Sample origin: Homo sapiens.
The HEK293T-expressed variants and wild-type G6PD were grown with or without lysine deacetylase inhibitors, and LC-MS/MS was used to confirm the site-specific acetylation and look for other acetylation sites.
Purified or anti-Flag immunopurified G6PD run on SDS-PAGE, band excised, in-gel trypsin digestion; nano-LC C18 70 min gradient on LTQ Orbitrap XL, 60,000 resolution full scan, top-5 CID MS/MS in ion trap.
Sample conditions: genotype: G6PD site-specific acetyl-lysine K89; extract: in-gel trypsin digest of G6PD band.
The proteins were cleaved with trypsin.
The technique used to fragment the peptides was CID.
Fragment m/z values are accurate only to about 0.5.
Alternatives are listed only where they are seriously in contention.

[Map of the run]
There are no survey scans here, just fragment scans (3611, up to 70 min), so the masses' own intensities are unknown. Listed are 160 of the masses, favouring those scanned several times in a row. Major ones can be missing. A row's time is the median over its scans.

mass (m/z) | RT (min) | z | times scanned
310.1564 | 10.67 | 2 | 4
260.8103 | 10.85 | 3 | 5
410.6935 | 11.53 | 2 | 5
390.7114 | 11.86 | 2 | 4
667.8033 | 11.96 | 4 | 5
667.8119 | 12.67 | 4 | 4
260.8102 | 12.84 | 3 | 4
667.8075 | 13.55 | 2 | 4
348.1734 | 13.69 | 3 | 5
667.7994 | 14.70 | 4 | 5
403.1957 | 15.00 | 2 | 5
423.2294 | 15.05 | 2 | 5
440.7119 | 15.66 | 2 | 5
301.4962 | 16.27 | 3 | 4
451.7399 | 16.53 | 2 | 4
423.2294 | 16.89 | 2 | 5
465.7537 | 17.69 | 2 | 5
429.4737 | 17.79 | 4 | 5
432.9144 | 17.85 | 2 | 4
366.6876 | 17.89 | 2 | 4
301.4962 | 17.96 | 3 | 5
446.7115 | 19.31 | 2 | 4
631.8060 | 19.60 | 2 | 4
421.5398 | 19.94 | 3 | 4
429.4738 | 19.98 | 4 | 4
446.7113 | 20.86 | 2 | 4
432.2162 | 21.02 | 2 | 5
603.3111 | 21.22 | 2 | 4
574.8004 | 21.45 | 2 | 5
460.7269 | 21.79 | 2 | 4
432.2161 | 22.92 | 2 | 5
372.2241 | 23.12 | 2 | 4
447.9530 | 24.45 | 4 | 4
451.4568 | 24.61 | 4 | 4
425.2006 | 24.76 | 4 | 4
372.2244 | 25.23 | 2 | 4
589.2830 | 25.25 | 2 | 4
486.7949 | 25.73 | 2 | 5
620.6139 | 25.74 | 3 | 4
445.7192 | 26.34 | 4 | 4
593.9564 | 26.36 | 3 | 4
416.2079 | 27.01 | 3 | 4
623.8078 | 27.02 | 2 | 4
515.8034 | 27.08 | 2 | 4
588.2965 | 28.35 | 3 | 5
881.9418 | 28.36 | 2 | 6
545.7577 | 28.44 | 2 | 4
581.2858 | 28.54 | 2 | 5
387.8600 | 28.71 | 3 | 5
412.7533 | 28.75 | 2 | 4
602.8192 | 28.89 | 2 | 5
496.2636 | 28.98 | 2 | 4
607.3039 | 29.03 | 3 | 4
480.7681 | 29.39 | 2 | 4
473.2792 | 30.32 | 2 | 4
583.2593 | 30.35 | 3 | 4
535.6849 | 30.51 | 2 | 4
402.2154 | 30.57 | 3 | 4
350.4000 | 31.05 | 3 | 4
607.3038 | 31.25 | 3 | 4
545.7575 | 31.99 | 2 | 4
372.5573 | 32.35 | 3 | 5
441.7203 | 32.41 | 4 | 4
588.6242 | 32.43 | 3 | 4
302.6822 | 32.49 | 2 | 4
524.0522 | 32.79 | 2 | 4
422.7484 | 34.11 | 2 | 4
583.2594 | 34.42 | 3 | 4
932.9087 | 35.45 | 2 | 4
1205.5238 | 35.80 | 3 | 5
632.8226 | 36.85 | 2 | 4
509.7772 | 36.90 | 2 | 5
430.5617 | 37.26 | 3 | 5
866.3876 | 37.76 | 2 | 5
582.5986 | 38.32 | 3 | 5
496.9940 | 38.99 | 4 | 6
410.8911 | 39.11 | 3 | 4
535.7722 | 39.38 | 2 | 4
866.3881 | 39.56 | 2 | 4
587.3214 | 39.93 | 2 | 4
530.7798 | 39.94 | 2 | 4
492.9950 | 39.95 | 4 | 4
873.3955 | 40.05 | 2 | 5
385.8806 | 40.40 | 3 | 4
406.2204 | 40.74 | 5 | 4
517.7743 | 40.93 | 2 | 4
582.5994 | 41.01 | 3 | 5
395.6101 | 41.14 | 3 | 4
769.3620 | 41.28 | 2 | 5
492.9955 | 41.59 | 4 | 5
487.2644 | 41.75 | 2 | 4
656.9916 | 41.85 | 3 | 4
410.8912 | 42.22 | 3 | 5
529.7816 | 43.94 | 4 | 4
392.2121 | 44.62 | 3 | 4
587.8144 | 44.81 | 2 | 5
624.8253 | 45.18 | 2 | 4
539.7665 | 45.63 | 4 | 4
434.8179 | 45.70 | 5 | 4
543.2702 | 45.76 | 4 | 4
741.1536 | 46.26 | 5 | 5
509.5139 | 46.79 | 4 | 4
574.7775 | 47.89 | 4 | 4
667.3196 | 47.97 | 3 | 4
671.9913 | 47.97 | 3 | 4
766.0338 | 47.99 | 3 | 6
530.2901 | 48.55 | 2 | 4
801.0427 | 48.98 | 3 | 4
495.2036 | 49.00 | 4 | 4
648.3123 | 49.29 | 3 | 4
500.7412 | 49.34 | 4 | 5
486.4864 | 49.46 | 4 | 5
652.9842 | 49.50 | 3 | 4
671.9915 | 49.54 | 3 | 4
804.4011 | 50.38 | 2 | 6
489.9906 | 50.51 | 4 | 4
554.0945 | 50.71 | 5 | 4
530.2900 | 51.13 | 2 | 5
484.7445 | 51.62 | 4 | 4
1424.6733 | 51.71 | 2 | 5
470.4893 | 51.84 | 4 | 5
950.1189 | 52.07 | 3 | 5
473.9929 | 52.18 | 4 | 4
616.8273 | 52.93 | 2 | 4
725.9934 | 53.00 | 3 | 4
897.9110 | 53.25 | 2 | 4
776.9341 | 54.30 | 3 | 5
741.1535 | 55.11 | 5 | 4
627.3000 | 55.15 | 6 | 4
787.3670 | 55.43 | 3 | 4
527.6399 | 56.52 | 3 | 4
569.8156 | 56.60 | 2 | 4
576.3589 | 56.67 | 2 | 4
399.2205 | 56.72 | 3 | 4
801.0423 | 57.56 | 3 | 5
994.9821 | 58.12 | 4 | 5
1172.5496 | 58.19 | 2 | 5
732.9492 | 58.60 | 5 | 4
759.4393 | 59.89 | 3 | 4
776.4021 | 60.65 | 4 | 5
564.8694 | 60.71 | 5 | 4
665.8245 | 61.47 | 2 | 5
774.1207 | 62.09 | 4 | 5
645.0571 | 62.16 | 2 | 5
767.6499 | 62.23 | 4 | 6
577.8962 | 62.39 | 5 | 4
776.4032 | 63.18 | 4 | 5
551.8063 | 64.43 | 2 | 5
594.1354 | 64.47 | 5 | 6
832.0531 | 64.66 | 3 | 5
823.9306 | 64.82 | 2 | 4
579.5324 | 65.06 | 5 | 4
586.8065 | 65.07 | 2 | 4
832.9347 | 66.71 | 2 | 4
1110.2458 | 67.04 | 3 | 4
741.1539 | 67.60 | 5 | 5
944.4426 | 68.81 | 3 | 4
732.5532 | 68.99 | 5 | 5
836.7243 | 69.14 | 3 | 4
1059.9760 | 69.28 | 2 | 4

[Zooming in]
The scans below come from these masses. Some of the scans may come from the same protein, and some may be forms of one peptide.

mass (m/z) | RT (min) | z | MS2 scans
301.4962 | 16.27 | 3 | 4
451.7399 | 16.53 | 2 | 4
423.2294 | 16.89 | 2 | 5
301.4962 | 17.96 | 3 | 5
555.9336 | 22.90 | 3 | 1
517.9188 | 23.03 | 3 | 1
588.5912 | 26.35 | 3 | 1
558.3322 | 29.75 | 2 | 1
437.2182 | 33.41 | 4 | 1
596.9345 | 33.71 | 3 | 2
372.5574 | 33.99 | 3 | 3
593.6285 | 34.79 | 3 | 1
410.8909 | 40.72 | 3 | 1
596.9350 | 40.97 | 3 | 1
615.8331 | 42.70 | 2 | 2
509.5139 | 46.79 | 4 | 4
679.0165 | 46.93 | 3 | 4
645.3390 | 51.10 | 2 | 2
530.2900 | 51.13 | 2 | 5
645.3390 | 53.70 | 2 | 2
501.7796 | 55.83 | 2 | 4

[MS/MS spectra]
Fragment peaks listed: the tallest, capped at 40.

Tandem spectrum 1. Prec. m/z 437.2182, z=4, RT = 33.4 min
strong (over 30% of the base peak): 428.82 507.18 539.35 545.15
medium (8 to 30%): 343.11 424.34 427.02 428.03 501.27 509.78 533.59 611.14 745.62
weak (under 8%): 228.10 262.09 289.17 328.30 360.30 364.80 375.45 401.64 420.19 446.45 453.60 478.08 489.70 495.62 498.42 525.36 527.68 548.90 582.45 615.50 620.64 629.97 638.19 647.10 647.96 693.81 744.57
Peak labels: none
Best match: unidentified

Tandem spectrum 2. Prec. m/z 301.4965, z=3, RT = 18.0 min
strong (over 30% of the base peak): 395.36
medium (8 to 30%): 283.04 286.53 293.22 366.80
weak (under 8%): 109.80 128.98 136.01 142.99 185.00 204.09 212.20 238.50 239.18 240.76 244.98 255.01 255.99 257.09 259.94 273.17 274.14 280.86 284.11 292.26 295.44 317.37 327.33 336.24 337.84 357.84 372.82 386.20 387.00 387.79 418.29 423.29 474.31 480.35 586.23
Peak labels: y2 +GK (204.09); y4 +YL (480.35); y4^2 (240.76); y5^2 +H[Carbamidomethyl] (337.84); b3 +IDH[Carbamidomethyl] (423.29); y6^2 or a3 (395.36)
Best match: IDH[Carbamidomethyl]YLGK
P(correct): 65%
Close rivals: [Carbamidomethyl]-IDHYLGK, 15%; ID[Carbamidomethyl]HYLGK, 5%
Positional isomers that this scan does not fully resolve.
Source protein: Glucose-6-phosphate 1-dehydrogenase (G6PD, P11413)

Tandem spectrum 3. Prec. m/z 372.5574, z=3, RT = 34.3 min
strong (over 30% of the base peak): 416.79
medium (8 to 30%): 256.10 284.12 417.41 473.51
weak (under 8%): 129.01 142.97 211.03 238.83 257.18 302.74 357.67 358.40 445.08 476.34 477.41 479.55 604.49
Peak labels: none
Best match: unknown

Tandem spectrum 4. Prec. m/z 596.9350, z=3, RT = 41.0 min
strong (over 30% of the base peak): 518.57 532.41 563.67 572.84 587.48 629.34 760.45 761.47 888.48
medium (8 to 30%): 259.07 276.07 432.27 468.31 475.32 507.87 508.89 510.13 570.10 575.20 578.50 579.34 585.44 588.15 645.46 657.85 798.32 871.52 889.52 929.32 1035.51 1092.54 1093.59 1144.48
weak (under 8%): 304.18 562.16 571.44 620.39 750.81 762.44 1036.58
Peak labels: y3 +WNR (475.32); y4 +G (532.41); y5 +I (645.46); b4^2 (276.07); b6 +SC[Carbamidomethyl] (798.32); b7 +M (929.32); b9 +SQ (1144.48); b9^2 (572.84); b10^2 +I (629.34); b11^2 +G (657.85); b12^2 +W (750.81)
Best match: NIH[Carbamidomethyl]ESC[Carbamidomethyl]MSQIGWNR
P(correct): 30%
Close rivals: [Carbamidomethyl]-NIHESC[Carbamidomethyl]MSQIGWNR, 20%; NIHE[Carbamidomethyl]SC[Carbamidomethyl]MSQIGWNR, 15%
Positional isomers that this scan does not fully resolve.
Source protein: Glucose-6-phosphate 1-dehydrogenase (G6PD, P11413), if the peptide is right

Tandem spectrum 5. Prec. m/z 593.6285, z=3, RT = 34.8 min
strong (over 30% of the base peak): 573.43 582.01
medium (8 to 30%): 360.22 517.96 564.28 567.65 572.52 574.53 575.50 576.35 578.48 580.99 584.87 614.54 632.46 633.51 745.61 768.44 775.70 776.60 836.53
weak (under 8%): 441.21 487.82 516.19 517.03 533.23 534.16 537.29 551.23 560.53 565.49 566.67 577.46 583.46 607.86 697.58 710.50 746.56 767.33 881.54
Peak labels: y3 +ANR (360.22); y5 +SQ (575.50); y6 +G (632.46); y7 +L (745.61); b9^2 (517.96); b13^2 (710.50); y6-18 (614.54); y11-18^2 (582.01); y6 iso1 (633.51); y7 iso1 (746.56)
Best match: LNSHM[Oxidation]NALHLGSQANR
P(correct): 45%
Close rivals: LNSHMNALH[Oxidation]LGSQANR, 40%
Positional isomers that this scan does not fully resolve.
Source protein: Glucose-6-phosphate 1-dehydrogenase (G6PD, P11413)

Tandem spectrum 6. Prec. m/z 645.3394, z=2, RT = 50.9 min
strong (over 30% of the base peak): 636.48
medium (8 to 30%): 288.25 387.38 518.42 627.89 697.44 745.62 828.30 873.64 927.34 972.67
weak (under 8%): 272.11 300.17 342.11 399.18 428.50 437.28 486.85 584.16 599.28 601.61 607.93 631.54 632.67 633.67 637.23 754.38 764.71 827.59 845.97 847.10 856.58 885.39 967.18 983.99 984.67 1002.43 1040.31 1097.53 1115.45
Peak labels: y2 +LR (288.25); y3 +V (387.38); y4 +M (518.42); y5 +L (631.54); y6 +N (745.62); y7 +Q (873.64); y7^2 (437.28); y8 +V (972.67); y8^2 (486.85); b8 (1002.43); y7-17 (856.58); b2-18 (300.17); b3-18 (399.18); b6-18 (754.38); b7-18 (885.39); b8-18 (984.67); p-18^2 (636.48); y5 iso1 (632.67)
Best match: E[Carbamidomethyl]MVQNLMVLR
P(correct): 40%
Close rivals: EM[Carbamidomethyl]VQNLMVLR, 30%
Positional isomers that this scan does not fully resolve.
Source protein: Glucose-6-phosphate 1-dehydrogenase (G6PD, P11413), if the peptide is right

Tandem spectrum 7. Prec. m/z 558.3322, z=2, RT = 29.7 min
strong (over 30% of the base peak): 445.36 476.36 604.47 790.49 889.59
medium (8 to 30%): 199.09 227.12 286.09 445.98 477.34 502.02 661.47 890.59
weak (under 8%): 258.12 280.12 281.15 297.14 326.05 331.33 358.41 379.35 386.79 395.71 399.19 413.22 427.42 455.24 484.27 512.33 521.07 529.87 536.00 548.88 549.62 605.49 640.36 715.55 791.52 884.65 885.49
Peak labels: y3 +FGR (379.35); y4 +P (476.36); y5 +K[Carbamidomethyl] (661.47); y6 +E (790.49); y6^2 (395.71); y7 +V (889.59); y7^2 (445.36); y8^2 +I (502.02); b2 +II (227.12); b4 +VE (455.24); b5 +K[Carbamidomethyl] (640.36); b7 +PF (884.65); a4 (427.42); y4 iso1 (477.34); y6 iso1 (791.52); y7 iso1 (890.59)
Best match: IIVEK[Carbamidomethyl]PFGR
P(correct): 45%
Close rivals: IIVE[Carbamidomethyl]KPFGR, 30%
Positional isomers that this scan does not fully resolve.
Source protein: Glucose-6-phosphate 1-dehydrogenase (G6PD, P11413), if the peptide is right

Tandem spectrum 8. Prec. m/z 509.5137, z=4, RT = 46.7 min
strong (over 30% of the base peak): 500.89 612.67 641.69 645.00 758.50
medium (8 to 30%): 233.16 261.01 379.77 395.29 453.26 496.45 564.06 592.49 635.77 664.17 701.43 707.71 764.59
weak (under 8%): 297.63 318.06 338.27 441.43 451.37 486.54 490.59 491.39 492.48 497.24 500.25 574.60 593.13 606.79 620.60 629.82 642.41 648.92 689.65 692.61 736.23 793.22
Peak labels: none
Best match: no reliable match

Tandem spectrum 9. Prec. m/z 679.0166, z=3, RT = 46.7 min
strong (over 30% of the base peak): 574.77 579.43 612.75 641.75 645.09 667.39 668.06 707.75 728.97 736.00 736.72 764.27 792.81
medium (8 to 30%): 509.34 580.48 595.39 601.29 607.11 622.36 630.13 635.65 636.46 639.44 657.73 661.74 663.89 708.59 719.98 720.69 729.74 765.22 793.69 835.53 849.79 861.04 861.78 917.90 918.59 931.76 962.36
Peak labels: y4 (579.43); y10^2 (663.89); y11^2 +S (707.75); y12^2 +I (764.27); y13^2 +H[Carbamidomethyl] (861.04); y14^2 +N (917.90); b4 (509.34); b5 +I (622.36); b10^2 (607.11); b12^2 +ED (728.97); b13^2 +Q (792.81); b14^2 +I (849.79); b12-18^2 (719.98); y4 iso1 (580.48)
Best match: LSNH[Carbamidomethyl]ISSLFREDQIYR
P(correct): 90%
Close rivals: none in contention
Source protein: Glucose-6-phosphate 1-dehydrogenase (G6PD, P11413)

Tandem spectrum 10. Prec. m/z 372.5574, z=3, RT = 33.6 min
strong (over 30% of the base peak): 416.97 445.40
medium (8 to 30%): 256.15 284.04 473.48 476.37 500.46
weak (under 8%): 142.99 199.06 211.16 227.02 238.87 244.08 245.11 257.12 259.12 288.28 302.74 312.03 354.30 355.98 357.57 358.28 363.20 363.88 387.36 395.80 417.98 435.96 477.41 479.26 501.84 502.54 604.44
Peak labels: y4 (476.37); y4^2 (238.87); y5^2 +K (302.74); y7^2 +VE[Carbamidomethyl] (445.40); y8^2 +I (501.84); y4 iso1 (477.41)
Best match: IIVE[Carbamidomethyl]KPFGR
P(correct): 80%
Close rivals: [Carbamidomethyl]-IIVEKPFGR, 5%
Positional isomers that this scan does not fully resolve.
Source protein: Glucose-6-phosphate 1-dehydrogenase (G6PD, P11413)

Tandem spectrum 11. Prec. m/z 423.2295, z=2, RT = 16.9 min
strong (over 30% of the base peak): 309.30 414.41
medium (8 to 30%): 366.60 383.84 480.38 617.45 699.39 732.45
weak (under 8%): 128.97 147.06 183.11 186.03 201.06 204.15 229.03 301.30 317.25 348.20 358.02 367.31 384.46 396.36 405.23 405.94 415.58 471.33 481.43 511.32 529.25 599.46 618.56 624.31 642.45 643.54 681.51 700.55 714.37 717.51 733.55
Peak labels: y2 +GK (204.15); y3 +L (317.25); y4 +Y (480.38); y5 +H (617.45); y5^2 (309.30); y6 +D (732.45); y6^2 (366.60); b2 +ID (229.03); b4 +HY (529.25); b5 +L (642.45); b6 +G (699.39); y5-18 (599.46); b3-18 (348.20); b4-18 (511.32); a2 (201.06); p-18^2 (414.41); y4 iso1 (481.43); y5 iso1 (618.56); b5 iso1 (643.54); b6 iso1 (700.55); y6 iso1 (733.55)
Best match: IDHYLGK
P(correct): 99%
Close rivals: none in contention
Source protein: Glucose-6-phosphate 1-dehydrogenase (G6PD, P11413)

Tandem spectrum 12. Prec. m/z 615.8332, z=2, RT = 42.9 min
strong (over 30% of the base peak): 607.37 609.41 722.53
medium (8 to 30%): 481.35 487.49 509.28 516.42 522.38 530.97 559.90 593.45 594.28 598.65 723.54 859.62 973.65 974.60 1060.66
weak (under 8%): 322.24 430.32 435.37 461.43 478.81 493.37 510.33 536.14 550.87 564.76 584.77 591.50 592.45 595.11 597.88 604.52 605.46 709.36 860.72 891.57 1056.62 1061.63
Peak labels: y2 +FR (322.24); y3 +L (435.37); y4 +S (522.38); y5 +S (609.41); y6 +I (722.53); y7 +H (859.62); y7^2 (430.32); y8 +N (973.65); y8^2 (487.49); y9 +S (1060.66); y9^2 (530.97); b4 (509.28); b6 +IS (709.36); b9 +SLF (1056.62); y5-18 (591.50); b5-18 (604.52); b5-17 (605.46); b8-18 (891.57); a4 (481.35); b4 iso1 (510.33); y6 iso1 (723.54); y7 iso1 (860.72); y8 iso1 (974.60); y9 iso1 (1061.63)
Best match: [Carbamidomethyl]-LSNHISSLFR
P(correct): 85%
Close rivals: none in contention
Source protein: Glucose-6-phosphate 1-dehydrogenase (G6PD, P11413)

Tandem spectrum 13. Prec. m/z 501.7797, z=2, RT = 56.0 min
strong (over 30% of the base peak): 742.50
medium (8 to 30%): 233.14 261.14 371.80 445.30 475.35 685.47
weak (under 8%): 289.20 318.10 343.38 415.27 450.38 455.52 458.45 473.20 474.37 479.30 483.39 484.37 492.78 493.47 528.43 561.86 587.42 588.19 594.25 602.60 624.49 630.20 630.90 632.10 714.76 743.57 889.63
Peak labels: y2 +NR (289.20); y3 +W (475.35); y5 +PI (685.47); y6 +G (742.50); y6^2 (371.80); y7 +F (889.63); y7^2 (445.30); b2 +IF (261.14); b3 +G (318.10); b5 +PI (528.43); a2 (233.14); p-18^2 (492.78); y6 iso1 (743.57)
Best match: IFGPIWNR
P(correct): 99%
Close rivals: none in contention
Source protein: Glucose-6-phosphate 1-dehydrogenase (G6PD, P11413)

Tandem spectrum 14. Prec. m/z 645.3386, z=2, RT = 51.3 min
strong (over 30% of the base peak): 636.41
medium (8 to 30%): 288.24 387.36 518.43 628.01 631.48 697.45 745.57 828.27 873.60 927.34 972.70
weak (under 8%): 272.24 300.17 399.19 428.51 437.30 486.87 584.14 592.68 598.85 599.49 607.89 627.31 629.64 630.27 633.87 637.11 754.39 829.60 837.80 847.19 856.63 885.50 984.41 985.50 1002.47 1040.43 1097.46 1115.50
Peak labels: y2 +LR (288.24); y3 +V (387.36); y4 +M (518.43); y5 +L (631.48); y6 +N (745.57); y7 +Q (873.60); y7^2 (437.30); y8 +V (972.70); y8^2 (486.87); b8 (1002.47); b9 +L (1115.50); y7-17 (856.63); b2-18 (300.17); b3-18 (399.19); b6-18 (754.39); b7-18 (885.50); p-18^2 (636.41)
Best match: E[Carbamidomethyl]MVQNLMVLR
P(correct): 40%
Close rivals: EM[Carbamidomethyl]VQNLMVLR, 25%; [Carbamidomethyl]-EMVQNLMVLR, 5%
Positional isomers that this scan does not fully resolve.
Source protein: Glucose-6-phosphate 1-dehydrogenase (G6PD, P11413), if the peptide is right

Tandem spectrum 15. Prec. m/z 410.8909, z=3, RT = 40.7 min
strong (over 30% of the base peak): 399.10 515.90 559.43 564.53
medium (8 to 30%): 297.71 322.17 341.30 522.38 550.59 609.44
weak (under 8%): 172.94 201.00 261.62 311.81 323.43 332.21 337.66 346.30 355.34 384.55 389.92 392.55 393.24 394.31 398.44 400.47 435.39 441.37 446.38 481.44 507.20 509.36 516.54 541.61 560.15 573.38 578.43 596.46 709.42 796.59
The same neutral mass as scan 12, at another charge, but 2 min earlier. A modification may sit on another residue here, which would move the fragments between the two sites. Recurring here: that scan's b4, b6, y2, y3, y4 and y5.
Peak labels: y2 +FR (322.17); y3 +L (435.39); y4 +S (522.38); y5 +S (609.44); y8^2 +NH[Carbamidomethyl]I (515.90); y9^2 +S (559.43); b4 (509.36); b5^2 +I (311.81); b6 +S (709.42); b6^2 (355.34); b7^2 +S (399.10); y9-18^2 (550.59); b6-18^2 (346.30); b8-18^2 (446.38)
Best match: LSNH[Carbamidomethyl]ISSLFR
P(correct): 75%
Close rivals: none in contention
Source protein: Glucose-6-phosphate 1-dehydrogenase (G6PD, P11413), if the peptide is right

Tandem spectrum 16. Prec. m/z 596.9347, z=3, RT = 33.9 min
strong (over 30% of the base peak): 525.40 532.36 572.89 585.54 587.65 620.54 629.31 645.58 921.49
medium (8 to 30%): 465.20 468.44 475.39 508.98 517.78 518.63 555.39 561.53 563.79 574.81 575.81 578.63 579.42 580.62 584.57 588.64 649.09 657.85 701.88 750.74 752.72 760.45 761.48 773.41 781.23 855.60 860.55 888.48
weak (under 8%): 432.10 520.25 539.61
Peak labels: y3 +WNR (475.39); y4 +G (532.36); y5 +I (645.58); y6 +Q (773.41); y7 +S (860.55); b7^2 (465.20); b8^2 +S (508.98); b9^2 +Q (572.89); b10^2 +I (629.31); b11^2 +G (657.85); b11-18^2 (649.09)
Best match: NIH[Carbamidomethyl]ESC[Carbamidomethyl]MSQIGWNR
P(correct): 25%
Close rivals: NIHE[Carbamidomethyl]SC[Carbamidomethyl]MSQIGWNR, 15%; NIHESC[Carbamidomethyl]M[Carbamidomethyl]SQIGWNR, 15%; [Carbamidomethyl]-NIHESC[Carbamidomethyl]MSQIGWNR, 15%
Positional isomers that this scan does not fully resolve.
Source protein: Glucose-6-phosphate 1-dehydrogenase (G6PD, P11413), if the peptide is right

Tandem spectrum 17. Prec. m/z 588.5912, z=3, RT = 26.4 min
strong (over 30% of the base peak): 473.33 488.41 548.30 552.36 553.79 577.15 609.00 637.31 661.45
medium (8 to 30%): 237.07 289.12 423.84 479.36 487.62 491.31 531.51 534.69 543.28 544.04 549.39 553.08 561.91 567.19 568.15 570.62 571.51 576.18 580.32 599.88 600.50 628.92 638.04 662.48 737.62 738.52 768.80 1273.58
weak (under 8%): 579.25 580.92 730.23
Peak labels: y2 +NR (289.12); y3 +W[Oxidation] (491.31); y4 +G (548.30); y5 +I (661.45); y12^2 (768.80); b8^2 (488.41); b9^2 +Q (552.36); b10^2 +I (609.00); b11 +G (1273.58); b11^2 (637.31); b12^2 +W[Oxidation] (738.52); y3-18 (473.33); b8-18^2 (479.36); b9-18^2 (543.28); b10-18^2 (599.88); b12-17^2 (730.23); y4 iso1 (549.39); y5 iso1 (662.48)
Best match: NIHESC[Carbamidomethyl]M[Oxidation]SQIGW[Oxidation]NR
P(correct): 70%
Close rivals: NIH[Oxidation]ESC[Carbamidomethyl]MSQIGW[Oxidation]NR, 20%
Positional isomers that this scan does not fully resolve.
Source protein: Glucose-6-phosphate 1-dehydrogenase (G6PD, P11413)

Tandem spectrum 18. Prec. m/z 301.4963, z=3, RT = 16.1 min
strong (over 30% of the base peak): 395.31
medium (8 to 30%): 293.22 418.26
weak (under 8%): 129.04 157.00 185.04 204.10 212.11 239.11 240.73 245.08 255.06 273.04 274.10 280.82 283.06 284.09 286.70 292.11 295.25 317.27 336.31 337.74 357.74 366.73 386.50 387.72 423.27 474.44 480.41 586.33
Peak labels: y4^2 (240.73); y5^2 +H[Carbamidomethyl] (337.74); b4^2 (293.22); y6^2 or a3 (395.31)
Best match: IDH[Carbamidomethyl]YLGK
P(correct): 65%
Close rivals: [Carbamidomethyl]-IDHYLGK, 5%
Positional isomers that this scan does not fully resolve.
Source protein: Glucose-6-phosphate 1-dehydrogenase (G6PD, P11413), if the peptide is right

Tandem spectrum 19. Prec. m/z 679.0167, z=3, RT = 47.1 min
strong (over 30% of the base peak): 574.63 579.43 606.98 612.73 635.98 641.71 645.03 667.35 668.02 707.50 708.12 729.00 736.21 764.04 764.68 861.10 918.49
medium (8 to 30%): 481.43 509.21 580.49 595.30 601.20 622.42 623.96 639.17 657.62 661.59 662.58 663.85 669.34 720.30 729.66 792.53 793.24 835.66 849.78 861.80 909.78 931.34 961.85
The same precursor as scan 9 and at about the same time. Recurring here: scan 9's b12^2, b13^2, b14^2, y4, y10^2, y11^2, y12^2 and y13^2.
Peak labels: y4 (579.43); y10^2 (663.85); y11^2 +S (707.50); y12^2 +I (764.04); y13^2 +H[Carbamidomethyl] (861.10); y13^3 (574.63); y15^2 +SN (961.85); y15^3 (641.71); b4 (509.21); b5 +I (622.42); b10^2 (606.98); b12^2 +ED (729.00); b13^2 +Q (793.24); b14^2 +I (849.78); b15^2 +Y (931.34); y4 iso1 (580.49)
Best match: LSNH[Carbamidomethyl]ISSLFREDQIYR
P(correct): 85%
Close rivals: none in contention
Source protein: Glucose-6-phosphate 1-dehydrogenase (G6PD, P11413)

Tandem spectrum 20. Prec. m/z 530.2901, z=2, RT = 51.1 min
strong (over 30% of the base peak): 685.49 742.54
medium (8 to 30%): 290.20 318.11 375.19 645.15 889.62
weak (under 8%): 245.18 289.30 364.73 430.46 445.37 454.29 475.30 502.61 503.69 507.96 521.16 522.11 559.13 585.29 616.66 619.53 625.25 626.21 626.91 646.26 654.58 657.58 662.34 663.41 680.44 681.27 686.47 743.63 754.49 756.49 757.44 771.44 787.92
Compared with scan 13, the neutral mass is about 57.02 Da heavier. Recurring here: scan 13's y2, y3, y5, y6 and y7. Moved by the same mass: that scan's b2 to 318.11, b3 to 375.19, b5 to 585.29.
Peak labels: y2 +NR (289.30); y3 +W (475.30); y5 +PI (685.49); y6 +G (742.54); y7 +F (889.62); b2 +[Carbamidomethyl]-IF (318.11); b3 +G (375.19); b5 +PI (585.29); b4-18 (454.29); a2 (290.20); y5 iso1 (686.47); y6 iso1 (743.63)
Best match: [Carbamidomethyl]-IFGPIWNR
P(correct): 85%
Close rivals: none in contention
Source protein: Glucose-6-phosphate 1-dehydrogenase (G6PD, P11413)

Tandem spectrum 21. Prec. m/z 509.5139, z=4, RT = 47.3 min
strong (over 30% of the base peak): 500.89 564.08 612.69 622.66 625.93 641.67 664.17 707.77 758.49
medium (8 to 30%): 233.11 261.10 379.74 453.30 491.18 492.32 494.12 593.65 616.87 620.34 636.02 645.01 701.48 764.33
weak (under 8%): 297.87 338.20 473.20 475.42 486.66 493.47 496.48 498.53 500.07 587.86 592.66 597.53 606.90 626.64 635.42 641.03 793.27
Same neutral mass as scan 9, at another charge. Recurring here: scan 9's b10^2, y10^2, y11^2 and y12^2.
Peak labels: y2 +YR (338.20); y8^2 (564.08); y9^2 +L (620.34); y10^2 +S (664.17); y11^2 +S (707.77); y12^2 +I (764.33); y14^3 +NH[Carbamidomethyl] (612.69); y15^3 +S (641.67); b10^2 (606.90); b4-18 (491.18); b4-17 (492.32); b4-17 iso1 (493.47)
Best match: LSNH[Carbamidomethyl]ISSLFREDQIYR
P(correct): 50%
Close rivals: [Carbamidomethyl]-LSNHISSLFREDQIYR, 20%
Positional isomers that this scan does not fully resolve.
Source protein: Glucose-6-phosphate 1-dehydrogenase (G6PD, P11413), if the peptide is right

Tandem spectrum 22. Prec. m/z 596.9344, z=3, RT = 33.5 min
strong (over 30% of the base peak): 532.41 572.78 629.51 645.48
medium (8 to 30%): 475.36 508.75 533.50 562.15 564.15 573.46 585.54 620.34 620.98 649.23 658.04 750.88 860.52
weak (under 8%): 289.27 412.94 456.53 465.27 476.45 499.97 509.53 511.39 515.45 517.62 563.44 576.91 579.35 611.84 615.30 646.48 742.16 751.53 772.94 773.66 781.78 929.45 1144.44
Peak labels: y2 +NR (289.27); y3 +W (475.36); y4 +G (532.41); y5 +I (645.48); y7 +SQ (860.52); b7 (929.45); b7^2 (465.27); b8^2 +S (508.75); b9 +Q (1144.44); b9^2 (572.78); b10^2 +I (629.51); b11^2 +G (658.04); b12^2 +W (750.88); b8-18^2 (499.97); b9-18^2 or b9-17^2 (564.15); b11-18^2 or b11-17^2 (649.23); y3 iso1 (476.45); y4 iso1 (533.50); y5 iso1 (646.48)
Best match: NIH[Carbamidomethyl]ESC[Carbamidomethyl]MSQIGWNR
P(correct): 25%
Close rivals: NIHESC[Carbamidomethyl]M[Carbamidomethyl]SQIGWNR, 25%; NIHE[Carbamidomethyl]SC[Carbamidomethyl]MSQIGWNR, 15%; [Carbamidomethyl]-NIHESC[Carbamidomethyl]MSQIGWNR, 10%
Positional isomers that this scan does not fully resolve.
Source protein: Glucose-6-phosphate 1-dehydrogenase (G6PD, P11413), if the peptide is right

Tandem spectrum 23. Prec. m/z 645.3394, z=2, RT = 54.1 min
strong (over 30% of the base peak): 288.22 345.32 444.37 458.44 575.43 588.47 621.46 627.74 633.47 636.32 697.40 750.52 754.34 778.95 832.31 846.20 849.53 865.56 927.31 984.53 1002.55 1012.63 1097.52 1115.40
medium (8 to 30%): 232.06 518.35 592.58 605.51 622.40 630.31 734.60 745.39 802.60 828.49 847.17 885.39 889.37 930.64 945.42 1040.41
Peak labels: none
Best match: not identified

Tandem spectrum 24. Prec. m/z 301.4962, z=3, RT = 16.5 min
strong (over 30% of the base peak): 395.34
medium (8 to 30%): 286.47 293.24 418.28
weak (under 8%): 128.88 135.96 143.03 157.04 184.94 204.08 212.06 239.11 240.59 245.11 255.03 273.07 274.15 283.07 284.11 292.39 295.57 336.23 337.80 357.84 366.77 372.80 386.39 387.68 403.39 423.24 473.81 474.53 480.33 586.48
Relative to scan 11, the neutral mass is about 57.02 Da heavier. Shared peaks include scan 11's y2 and y4. Shifted by that mass, divided by the ion's charge: scan 11's y5^2 to 337.80.
Peak labels: y2 +GK (204.08); y4 +YL (480.33); y4^2 (240.59); y5^2 +H[Carbamidomethyl] (337.80); y6^2 or a3 (395.34)
Best match: IDH[Carbamidomethyl]YLGK
P(correct): 55%
Close rivals: [Carbamidomethyl]-IDHYLGK, 20%; ID[Carbamidomethyl]HYLGK, 10%
Positional isomers that this scan does not fully resolve.
Source protein: Glucose-6-phosphate 1-dehydrogenase (G6PD, P11413)

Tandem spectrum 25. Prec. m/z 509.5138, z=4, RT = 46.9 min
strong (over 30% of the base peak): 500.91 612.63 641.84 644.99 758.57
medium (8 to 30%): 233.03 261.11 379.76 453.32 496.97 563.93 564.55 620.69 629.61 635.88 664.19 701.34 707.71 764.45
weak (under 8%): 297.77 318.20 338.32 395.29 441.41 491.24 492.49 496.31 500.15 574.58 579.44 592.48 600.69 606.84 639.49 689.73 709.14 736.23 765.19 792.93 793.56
Peak labels: y2 +YR (338.32); y4 +QI (579.44); y8^2 (563.93); y9^2 +L (620.69); y10^2 +S (664.19); y11^2 +S (707.71); y14^3 +NH[Carbamidomethyl]I (612.63); b13^2 (792.93); b4-18 (491.24)
Best match: LSNH[Carbamidomethyl]ISSLFREDQIYR
P(correct): 40%
Close rivals: [Carbamidomethyl]-LSNHISSLFREDQIYR, 30%
Positional isomers that this scan does not fully resolve.
Source protein: Glucose-6-phosphate 1-dehydrogenase (G6PD, P11413), if the peptide is right

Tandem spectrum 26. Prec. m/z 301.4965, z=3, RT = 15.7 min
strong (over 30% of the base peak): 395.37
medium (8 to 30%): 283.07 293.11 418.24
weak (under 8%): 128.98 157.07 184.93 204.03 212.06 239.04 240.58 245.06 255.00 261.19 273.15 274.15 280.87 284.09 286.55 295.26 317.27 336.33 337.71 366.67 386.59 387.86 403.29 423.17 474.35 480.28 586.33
Peak labels: y5^2 (337.71); y6^2 +D (395.37)
Best match: IDH[Carbamidomethyl]YLGK
P(correct): 55%
Close rivals: [Carbamidomethyl]-IDHYLGK, 15%
Positional isomers that this scan does not fully resolve.
Source protein: Glucose-6-phosphate 1-dehydrogenase (G6PD, P11413), if the peptide is right

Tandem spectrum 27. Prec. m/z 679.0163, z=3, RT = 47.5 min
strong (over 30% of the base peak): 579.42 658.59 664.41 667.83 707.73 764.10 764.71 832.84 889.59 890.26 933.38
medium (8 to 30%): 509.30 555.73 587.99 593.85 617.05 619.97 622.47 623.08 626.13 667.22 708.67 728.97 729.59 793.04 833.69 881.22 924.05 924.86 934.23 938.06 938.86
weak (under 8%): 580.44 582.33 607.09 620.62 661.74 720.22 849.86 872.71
Same precursor as scan 9. A modification may sit on another residue here, which would move the fragments between the two sites. Recurring here: scan 9's b5, b10^2, b12^2, b13^2, b14^2, y4, y11^2 and y12^2.
Peak labels: y4 (579.42); y9^2 (620.62); y11^2 +SS (707.73); y12^2 +I (764.10); y13^2 +H (832.84); y14^2 +N (889.59); y15^2 +S (933.38); b4 (509.30); b5 +I (622.47); b10^2 (607.09); b12^2 +ED (728.97); b13^2 +Q (793.04); b14^2 +I (849.86); y4 iso1 (580.44)
Best match: [Carbamidomethyl]-LSNHISSLFREDQIYR
P(correct): 80%
Close rivals: none in contention
Source protein: Glucose-6-phosphate 1-dehydrogenase (G6PD, P11413), if the peptide is right

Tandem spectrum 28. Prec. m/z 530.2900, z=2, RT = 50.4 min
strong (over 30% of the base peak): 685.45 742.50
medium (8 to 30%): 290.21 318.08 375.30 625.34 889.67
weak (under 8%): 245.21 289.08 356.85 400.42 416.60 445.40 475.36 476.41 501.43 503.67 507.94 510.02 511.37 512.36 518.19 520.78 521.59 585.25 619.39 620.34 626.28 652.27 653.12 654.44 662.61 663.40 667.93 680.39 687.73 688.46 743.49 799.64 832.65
Same precursor as scan 20. Shared peaks include that scan's b2, b3, y3, y5, y6 and y7.
Peak labels: y3 +WNR (475.36); y5 +PI (685.45); y6 +G (742.50); y7 +F (889.67); y7^2 (445.40); b2 +[Carbamidomethyl]-IF (318.08); b3 +G (375.30); a2 (290.21); y3 iso1 (476.41)
Best match: [Carbamidomethyl]-IFGPIWNR
P(correct): 85%
Close rivals: none in contention
Source protein: Glucose-6-phosphate 1-dehydrogenase (G6PD, P11413)

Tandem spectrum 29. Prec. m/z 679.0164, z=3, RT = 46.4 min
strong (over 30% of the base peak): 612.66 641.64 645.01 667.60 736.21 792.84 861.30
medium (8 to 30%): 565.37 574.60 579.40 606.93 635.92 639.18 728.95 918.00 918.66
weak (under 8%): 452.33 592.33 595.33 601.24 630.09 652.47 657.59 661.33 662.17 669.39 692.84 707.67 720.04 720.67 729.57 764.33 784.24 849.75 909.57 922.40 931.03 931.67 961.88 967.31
Peak labels: y4 (579.40); y8^2 (592.33); y11^2 +SSL (736.21); y13^2 +HI (861.30); y13^3 (574.60); y14^2 +N (918.00); y14^3 (612.66); y15^3 +S (641.64); b4 (452.33); b5 +I (565.37); b6 +S (652.47); b12^2 (728.95); b15^2 +QIY (931.03); b13^2 or y12^2 (792.84)
Best match: LSNHISSLFRE[Carbamidomethyl]DQIYR
P(correct): 35%
Close rivals: LSNHISSLFRED[Carbamidomethyl]QIYR, 25%
Positional isomers that this scan does not fully resolve.
Source protein: Glucose-6-phosphate 1-dehydrogenase (G6PD, P11413), if the peptide is right

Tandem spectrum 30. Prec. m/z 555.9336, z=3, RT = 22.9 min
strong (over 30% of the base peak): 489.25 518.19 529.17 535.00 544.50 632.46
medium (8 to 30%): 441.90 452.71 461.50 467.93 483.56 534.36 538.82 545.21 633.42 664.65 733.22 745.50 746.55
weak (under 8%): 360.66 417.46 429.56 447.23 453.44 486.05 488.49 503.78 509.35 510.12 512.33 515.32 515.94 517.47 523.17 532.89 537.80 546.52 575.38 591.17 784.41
Peak labels: y4 (488.49); y5 +S (575.38); y6 +G (632.46); y7 +L (745.50); y8^2 +H (441.90); y12^2 (664.65); y13^2 +H (733.22); y13^3 (489.25); b7 (784.41); b8^2 +H (461.50); b10^2 +LG (546.52); b9^2 or y14^3 (518.19); y6 iso1 (633.42)
Best match: NSHM[Oxidation]NALHLGSQANR
P(correct): 98%
Close rivals: none in contention
Source protein: Glucose-6-phosphate 1-dehydrogenase (G6PD, P11413)

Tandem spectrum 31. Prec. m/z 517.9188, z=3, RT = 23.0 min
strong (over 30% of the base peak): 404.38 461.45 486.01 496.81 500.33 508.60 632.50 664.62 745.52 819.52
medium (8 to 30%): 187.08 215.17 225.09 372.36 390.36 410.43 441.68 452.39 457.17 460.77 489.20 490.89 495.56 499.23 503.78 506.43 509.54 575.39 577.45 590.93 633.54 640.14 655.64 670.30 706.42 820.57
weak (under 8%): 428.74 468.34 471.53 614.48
Relative to scan 30, this peptide measures about 114.04 Da lighter. The peaks in common include scan 30's y5, y7, y8^2 and y12^2. Shifted by that mass, divided by the ion's charge: that scan's b7 to 670.30 (b6 here), b8^2 to 404.38 (b7^2 here).
Peak labels: y5 (575.39); y7 +LG (745.52); y8^2 +H (441.68); y11^2 +NAL (590.93); y12^2 +M[Oxidation] (664.62); b2 +SH (225.09); b3 +M[Oxidation] (372.36); b4 +N (486.01); b6 +AL (670.30); b7^2 +H (404.38); b8^2 +L (460.77); y6-18 (614.48); b4-18 (468.34); b9^2 or y13^3 (489.20); y6 or b12^2 (632.50)
Best match: SHM[Oxidation]NALHLGSQANR
P(correct): 99%
Close rivals: none in contention
Source protein: Glucose-6-phosphate 1-dehydrogenase (G6PD, P11413)

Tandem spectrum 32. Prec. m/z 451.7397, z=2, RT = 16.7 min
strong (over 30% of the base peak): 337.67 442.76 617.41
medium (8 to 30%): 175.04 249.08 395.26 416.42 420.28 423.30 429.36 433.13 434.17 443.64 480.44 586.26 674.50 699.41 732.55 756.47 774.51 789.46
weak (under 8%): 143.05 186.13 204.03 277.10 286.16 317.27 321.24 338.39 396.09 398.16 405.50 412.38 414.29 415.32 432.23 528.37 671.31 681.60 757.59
Relative to scan 11, this peptide measures about 57.02 Da heavier. Recurring here: scan 11's y3 and y4. Shifted by that mass, divided by the ion's charge: that scan's b4 to 586.26, b5 to 699.41, b6 to 756.47, y5 to 674.50, y5^2 to 337.67.
Peak labels: y3 +LGK (317.27); y4 +Y (480.44); y5 +H[Carbamidomethyl] (674.50); y5^2 (337.67); y6 +D (789.46); b3 +IDH[Carbamidomethyl] (423.30); b4 +Y (586.26); b5 +L (699.41); b6 +G (756.47); y2-18 (186.13); a3 (395.26); p-18^2 (442.76); b6 iso1 (757.59)
Best match: IDH[Carbamidomethyl]YLGK
P(correct): 65%
Close rivals: ID[Carbamidomethyl]HYLGK, 5%
Positional isomers that this scan does not fully resolve.
Source protein: Glucose-6-phosphate 1-dehydrogenase (G6PD, P11413), if the peptide is right

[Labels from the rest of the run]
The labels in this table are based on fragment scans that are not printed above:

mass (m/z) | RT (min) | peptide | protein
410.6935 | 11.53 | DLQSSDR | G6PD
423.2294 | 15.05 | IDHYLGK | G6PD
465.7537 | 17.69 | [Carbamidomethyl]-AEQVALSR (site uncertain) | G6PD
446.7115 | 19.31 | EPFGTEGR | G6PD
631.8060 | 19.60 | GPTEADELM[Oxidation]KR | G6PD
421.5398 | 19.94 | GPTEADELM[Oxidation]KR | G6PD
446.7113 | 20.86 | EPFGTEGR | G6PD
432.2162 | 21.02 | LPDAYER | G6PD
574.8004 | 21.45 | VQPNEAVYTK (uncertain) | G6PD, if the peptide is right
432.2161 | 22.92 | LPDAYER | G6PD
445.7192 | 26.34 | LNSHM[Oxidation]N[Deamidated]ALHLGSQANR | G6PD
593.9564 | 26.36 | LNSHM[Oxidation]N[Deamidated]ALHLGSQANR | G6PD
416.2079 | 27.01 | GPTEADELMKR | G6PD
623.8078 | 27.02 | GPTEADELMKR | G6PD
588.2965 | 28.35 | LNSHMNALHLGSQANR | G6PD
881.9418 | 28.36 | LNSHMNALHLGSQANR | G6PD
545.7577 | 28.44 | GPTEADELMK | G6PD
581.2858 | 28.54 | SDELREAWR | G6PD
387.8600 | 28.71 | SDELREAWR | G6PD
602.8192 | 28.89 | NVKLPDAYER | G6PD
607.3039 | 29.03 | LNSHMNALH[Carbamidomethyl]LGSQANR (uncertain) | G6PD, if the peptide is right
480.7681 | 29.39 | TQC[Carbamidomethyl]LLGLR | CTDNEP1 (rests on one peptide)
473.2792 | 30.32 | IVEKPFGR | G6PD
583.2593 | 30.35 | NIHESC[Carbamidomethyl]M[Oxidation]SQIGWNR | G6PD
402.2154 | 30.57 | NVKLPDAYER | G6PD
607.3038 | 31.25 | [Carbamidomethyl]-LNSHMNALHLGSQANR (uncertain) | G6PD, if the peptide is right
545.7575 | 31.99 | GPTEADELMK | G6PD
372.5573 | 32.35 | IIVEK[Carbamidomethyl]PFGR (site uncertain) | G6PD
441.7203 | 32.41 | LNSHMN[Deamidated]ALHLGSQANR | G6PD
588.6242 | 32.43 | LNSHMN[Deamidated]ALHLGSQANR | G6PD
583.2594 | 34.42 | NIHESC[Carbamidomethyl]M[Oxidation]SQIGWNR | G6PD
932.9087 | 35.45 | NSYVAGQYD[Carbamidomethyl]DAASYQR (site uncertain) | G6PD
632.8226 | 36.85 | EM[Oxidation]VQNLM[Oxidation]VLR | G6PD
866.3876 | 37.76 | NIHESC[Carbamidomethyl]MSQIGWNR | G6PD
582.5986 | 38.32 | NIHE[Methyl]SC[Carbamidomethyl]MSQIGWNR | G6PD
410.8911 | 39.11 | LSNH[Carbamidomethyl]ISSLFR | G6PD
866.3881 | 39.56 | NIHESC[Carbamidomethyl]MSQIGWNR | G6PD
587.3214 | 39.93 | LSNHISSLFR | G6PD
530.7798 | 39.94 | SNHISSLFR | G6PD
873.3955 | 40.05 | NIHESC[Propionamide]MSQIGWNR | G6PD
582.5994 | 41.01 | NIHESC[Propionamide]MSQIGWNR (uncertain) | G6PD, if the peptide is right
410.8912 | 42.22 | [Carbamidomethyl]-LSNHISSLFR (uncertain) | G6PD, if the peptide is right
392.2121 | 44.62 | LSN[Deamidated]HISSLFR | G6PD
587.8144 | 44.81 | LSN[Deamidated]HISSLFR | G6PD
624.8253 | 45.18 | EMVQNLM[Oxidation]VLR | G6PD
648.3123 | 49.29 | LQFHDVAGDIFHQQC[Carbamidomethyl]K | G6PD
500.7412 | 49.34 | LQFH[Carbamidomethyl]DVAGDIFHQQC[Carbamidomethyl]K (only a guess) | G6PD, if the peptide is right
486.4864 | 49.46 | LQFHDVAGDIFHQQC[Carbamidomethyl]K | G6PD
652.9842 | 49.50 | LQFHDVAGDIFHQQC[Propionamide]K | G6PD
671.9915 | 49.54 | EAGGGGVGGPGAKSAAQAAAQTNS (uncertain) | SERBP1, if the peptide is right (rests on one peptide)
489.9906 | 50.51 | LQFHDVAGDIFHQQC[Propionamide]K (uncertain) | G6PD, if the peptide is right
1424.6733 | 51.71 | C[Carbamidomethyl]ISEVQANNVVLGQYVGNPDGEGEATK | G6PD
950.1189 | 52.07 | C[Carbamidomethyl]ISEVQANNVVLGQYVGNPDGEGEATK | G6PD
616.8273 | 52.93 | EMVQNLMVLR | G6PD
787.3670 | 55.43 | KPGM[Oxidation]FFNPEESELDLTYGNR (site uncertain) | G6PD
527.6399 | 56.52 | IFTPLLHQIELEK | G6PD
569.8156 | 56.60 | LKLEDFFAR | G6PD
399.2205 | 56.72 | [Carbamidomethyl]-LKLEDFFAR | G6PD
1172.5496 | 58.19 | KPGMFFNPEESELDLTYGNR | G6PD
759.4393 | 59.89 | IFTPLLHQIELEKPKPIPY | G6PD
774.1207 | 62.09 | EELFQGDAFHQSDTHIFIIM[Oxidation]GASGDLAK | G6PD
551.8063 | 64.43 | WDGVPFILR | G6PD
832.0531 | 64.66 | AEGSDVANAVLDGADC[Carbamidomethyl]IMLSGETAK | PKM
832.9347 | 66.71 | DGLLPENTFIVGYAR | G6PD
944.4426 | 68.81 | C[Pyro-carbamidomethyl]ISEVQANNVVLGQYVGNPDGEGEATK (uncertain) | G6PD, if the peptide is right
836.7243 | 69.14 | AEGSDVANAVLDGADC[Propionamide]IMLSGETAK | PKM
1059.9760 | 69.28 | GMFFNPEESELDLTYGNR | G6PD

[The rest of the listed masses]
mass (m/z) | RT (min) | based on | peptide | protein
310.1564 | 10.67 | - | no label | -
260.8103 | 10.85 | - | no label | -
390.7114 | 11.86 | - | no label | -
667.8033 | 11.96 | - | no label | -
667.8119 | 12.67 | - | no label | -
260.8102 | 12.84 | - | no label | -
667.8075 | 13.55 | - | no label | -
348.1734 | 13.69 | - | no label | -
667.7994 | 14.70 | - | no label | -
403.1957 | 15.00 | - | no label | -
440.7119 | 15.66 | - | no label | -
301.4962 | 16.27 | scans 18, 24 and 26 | IDH[Carbamidomethyl]YLGK (uncertain) | G6PD, if the peptide is right
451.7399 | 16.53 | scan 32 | IDH[Carbamidomethyl]YLGK (uncertain) | G6PD, if the peptide is right
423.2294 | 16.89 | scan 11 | IDHYLGK | G6PD
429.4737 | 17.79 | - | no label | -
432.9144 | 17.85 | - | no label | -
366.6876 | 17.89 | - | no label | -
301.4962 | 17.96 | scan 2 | IDH[Carbamidomethyl]YLGK (site uncertain) | G6PD
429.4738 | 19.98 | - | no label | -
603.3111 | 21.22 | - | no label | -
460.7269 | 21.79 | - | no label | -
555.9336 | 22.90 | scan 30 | NSHM[Oxidation]NALHLGSQANR | G6PD
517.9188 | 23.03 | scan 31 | SHM[Oxidation]NALHLGSQANR | G6PD
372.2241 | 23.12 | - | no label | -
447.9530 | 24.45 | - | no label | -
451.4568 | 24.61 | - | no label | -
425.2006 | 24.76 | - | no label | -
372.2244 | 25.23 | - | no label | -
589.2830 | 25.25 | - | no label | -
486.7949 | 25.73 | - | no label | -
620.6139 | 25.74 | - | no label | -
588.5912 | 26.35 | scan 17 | NIHESC[Carbamidomethyl]M[Oxidation]SQIGW[Oxidation]NR (site uncertain) | G6PD
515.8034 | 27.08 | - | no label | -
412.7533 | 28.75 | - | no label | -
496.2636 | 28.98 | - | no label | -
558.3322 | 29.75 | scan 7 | IIVEK[Carbamidomethyl]PFGR (only a guess) | G6PD, if the peptide is right
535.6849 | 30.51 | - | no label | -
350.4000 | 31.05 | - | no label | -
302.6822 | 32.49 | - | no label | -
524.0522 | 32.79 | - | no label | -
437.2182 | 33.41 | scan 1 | no label | -
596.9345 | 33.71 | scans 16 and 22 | NIH[Carbamidomethyl]ESC[Carbamidomethyl]MSQIGWNR (only a guess) | G6PD, if the peptide is right
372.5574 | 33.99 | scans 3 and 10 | IIVE[Carbamidomethyl]KPFGR (site uncertain) | G6PD
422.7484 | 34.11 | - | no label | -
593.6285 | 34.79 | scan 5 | LNSHM[Oxidation]NALHLGSQANR (site uncertain) | G6PD
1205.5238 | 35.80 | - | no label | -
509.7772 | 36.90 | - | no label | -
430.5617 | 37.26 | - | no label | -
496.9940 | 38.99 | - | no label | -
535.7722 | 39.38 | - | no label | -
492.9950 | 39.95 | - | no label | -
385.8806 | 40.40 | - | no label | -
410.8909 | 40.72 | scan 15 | LSNH[Carbamidomethyl]ISSLFR (uncertain) | G6PD, if the peptide is right
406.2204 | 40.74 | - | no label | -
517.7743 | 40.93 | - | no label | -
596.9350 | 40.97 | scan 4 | NIH[Carbamidomethyl]ESC[Carbamidomethyl]MSQIGWNR (only a guess) | G6PD, if the peptide is right
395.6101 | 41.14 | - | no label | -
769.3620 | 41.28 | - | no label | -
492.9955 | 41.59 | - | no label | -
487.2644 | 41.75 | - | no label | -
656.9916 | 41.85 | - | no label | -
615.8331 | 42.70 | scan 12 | [Carbamidomethyl]-LSNHISSLFR | G6PD
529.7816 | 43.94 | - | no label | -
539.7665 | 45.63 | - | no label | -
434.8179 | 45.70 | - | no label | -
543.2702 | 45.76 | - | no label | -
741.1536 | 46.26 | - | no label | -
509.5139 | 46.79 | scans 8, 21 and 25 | LSNH[Carbamidomethyl]ISSLFREDQIYR (uncertain) | G6PD, if the peptide is right
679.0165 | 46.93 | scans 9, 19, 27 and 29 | LSNH[Carbamidomethyl]ISSLFREDQIYR | G6PD
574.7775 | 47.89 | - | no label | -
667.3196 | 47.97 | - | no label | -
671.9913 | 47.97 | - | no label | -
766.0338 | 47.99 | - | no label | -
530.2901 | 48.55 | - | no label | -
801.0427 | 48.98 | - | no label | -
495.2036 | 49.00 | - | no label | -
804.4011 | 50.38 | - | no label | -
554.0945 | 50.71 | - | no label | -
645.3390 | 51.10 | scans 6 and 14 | E[Carbamidomethyl]MVQNLMVLR (only a guess) | G6PD, if the peptide is right
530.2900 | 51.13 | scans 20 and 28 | [Carbamidomethyl]-IFGPIWNR | G6PD
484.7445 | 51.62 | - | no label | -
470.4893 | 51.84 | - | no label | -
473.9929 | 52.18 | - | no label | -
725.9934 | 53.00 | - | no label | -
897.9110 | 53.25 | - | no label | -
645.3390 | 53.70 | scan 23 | no label | -
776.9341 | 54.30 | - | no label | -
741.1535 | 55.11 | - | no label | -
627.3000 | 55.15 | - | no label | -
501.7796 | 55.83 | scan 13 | IFGPIWNR | G6PD
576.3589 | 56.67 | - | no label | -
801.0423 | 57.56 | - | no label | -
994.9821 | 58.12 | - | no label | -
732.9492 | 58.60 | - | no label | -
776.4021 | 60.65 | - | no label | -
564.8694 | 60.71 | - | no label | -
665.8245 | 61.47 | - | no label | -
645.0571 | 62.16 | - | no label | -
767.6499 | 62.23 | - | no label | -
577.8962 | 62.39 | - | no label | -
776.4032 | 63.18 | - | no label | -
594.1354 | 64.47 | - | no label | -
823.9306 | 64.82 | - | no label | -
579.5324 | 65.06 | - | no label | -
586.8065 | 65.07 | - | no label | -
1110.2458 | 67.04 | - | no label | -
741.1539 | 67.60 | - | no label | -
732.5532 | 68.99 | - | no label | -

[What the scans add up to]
- Scans 2, 5, 9, 10, 11, 12, 13, 17, 19, 20, 24, 28, 30 and 31: 9 peptides of Glucose-6-phosphate 1-dehydrogenase (G6PD, P11413). These scans cover residues 121-136, 153-175, 183-205 and 220-227 of its 515 residues. Scans 4, 6, 7, 14, 15, 16, 18, 21, 22, 25, 26, 27, 29 and 32 may belong here too.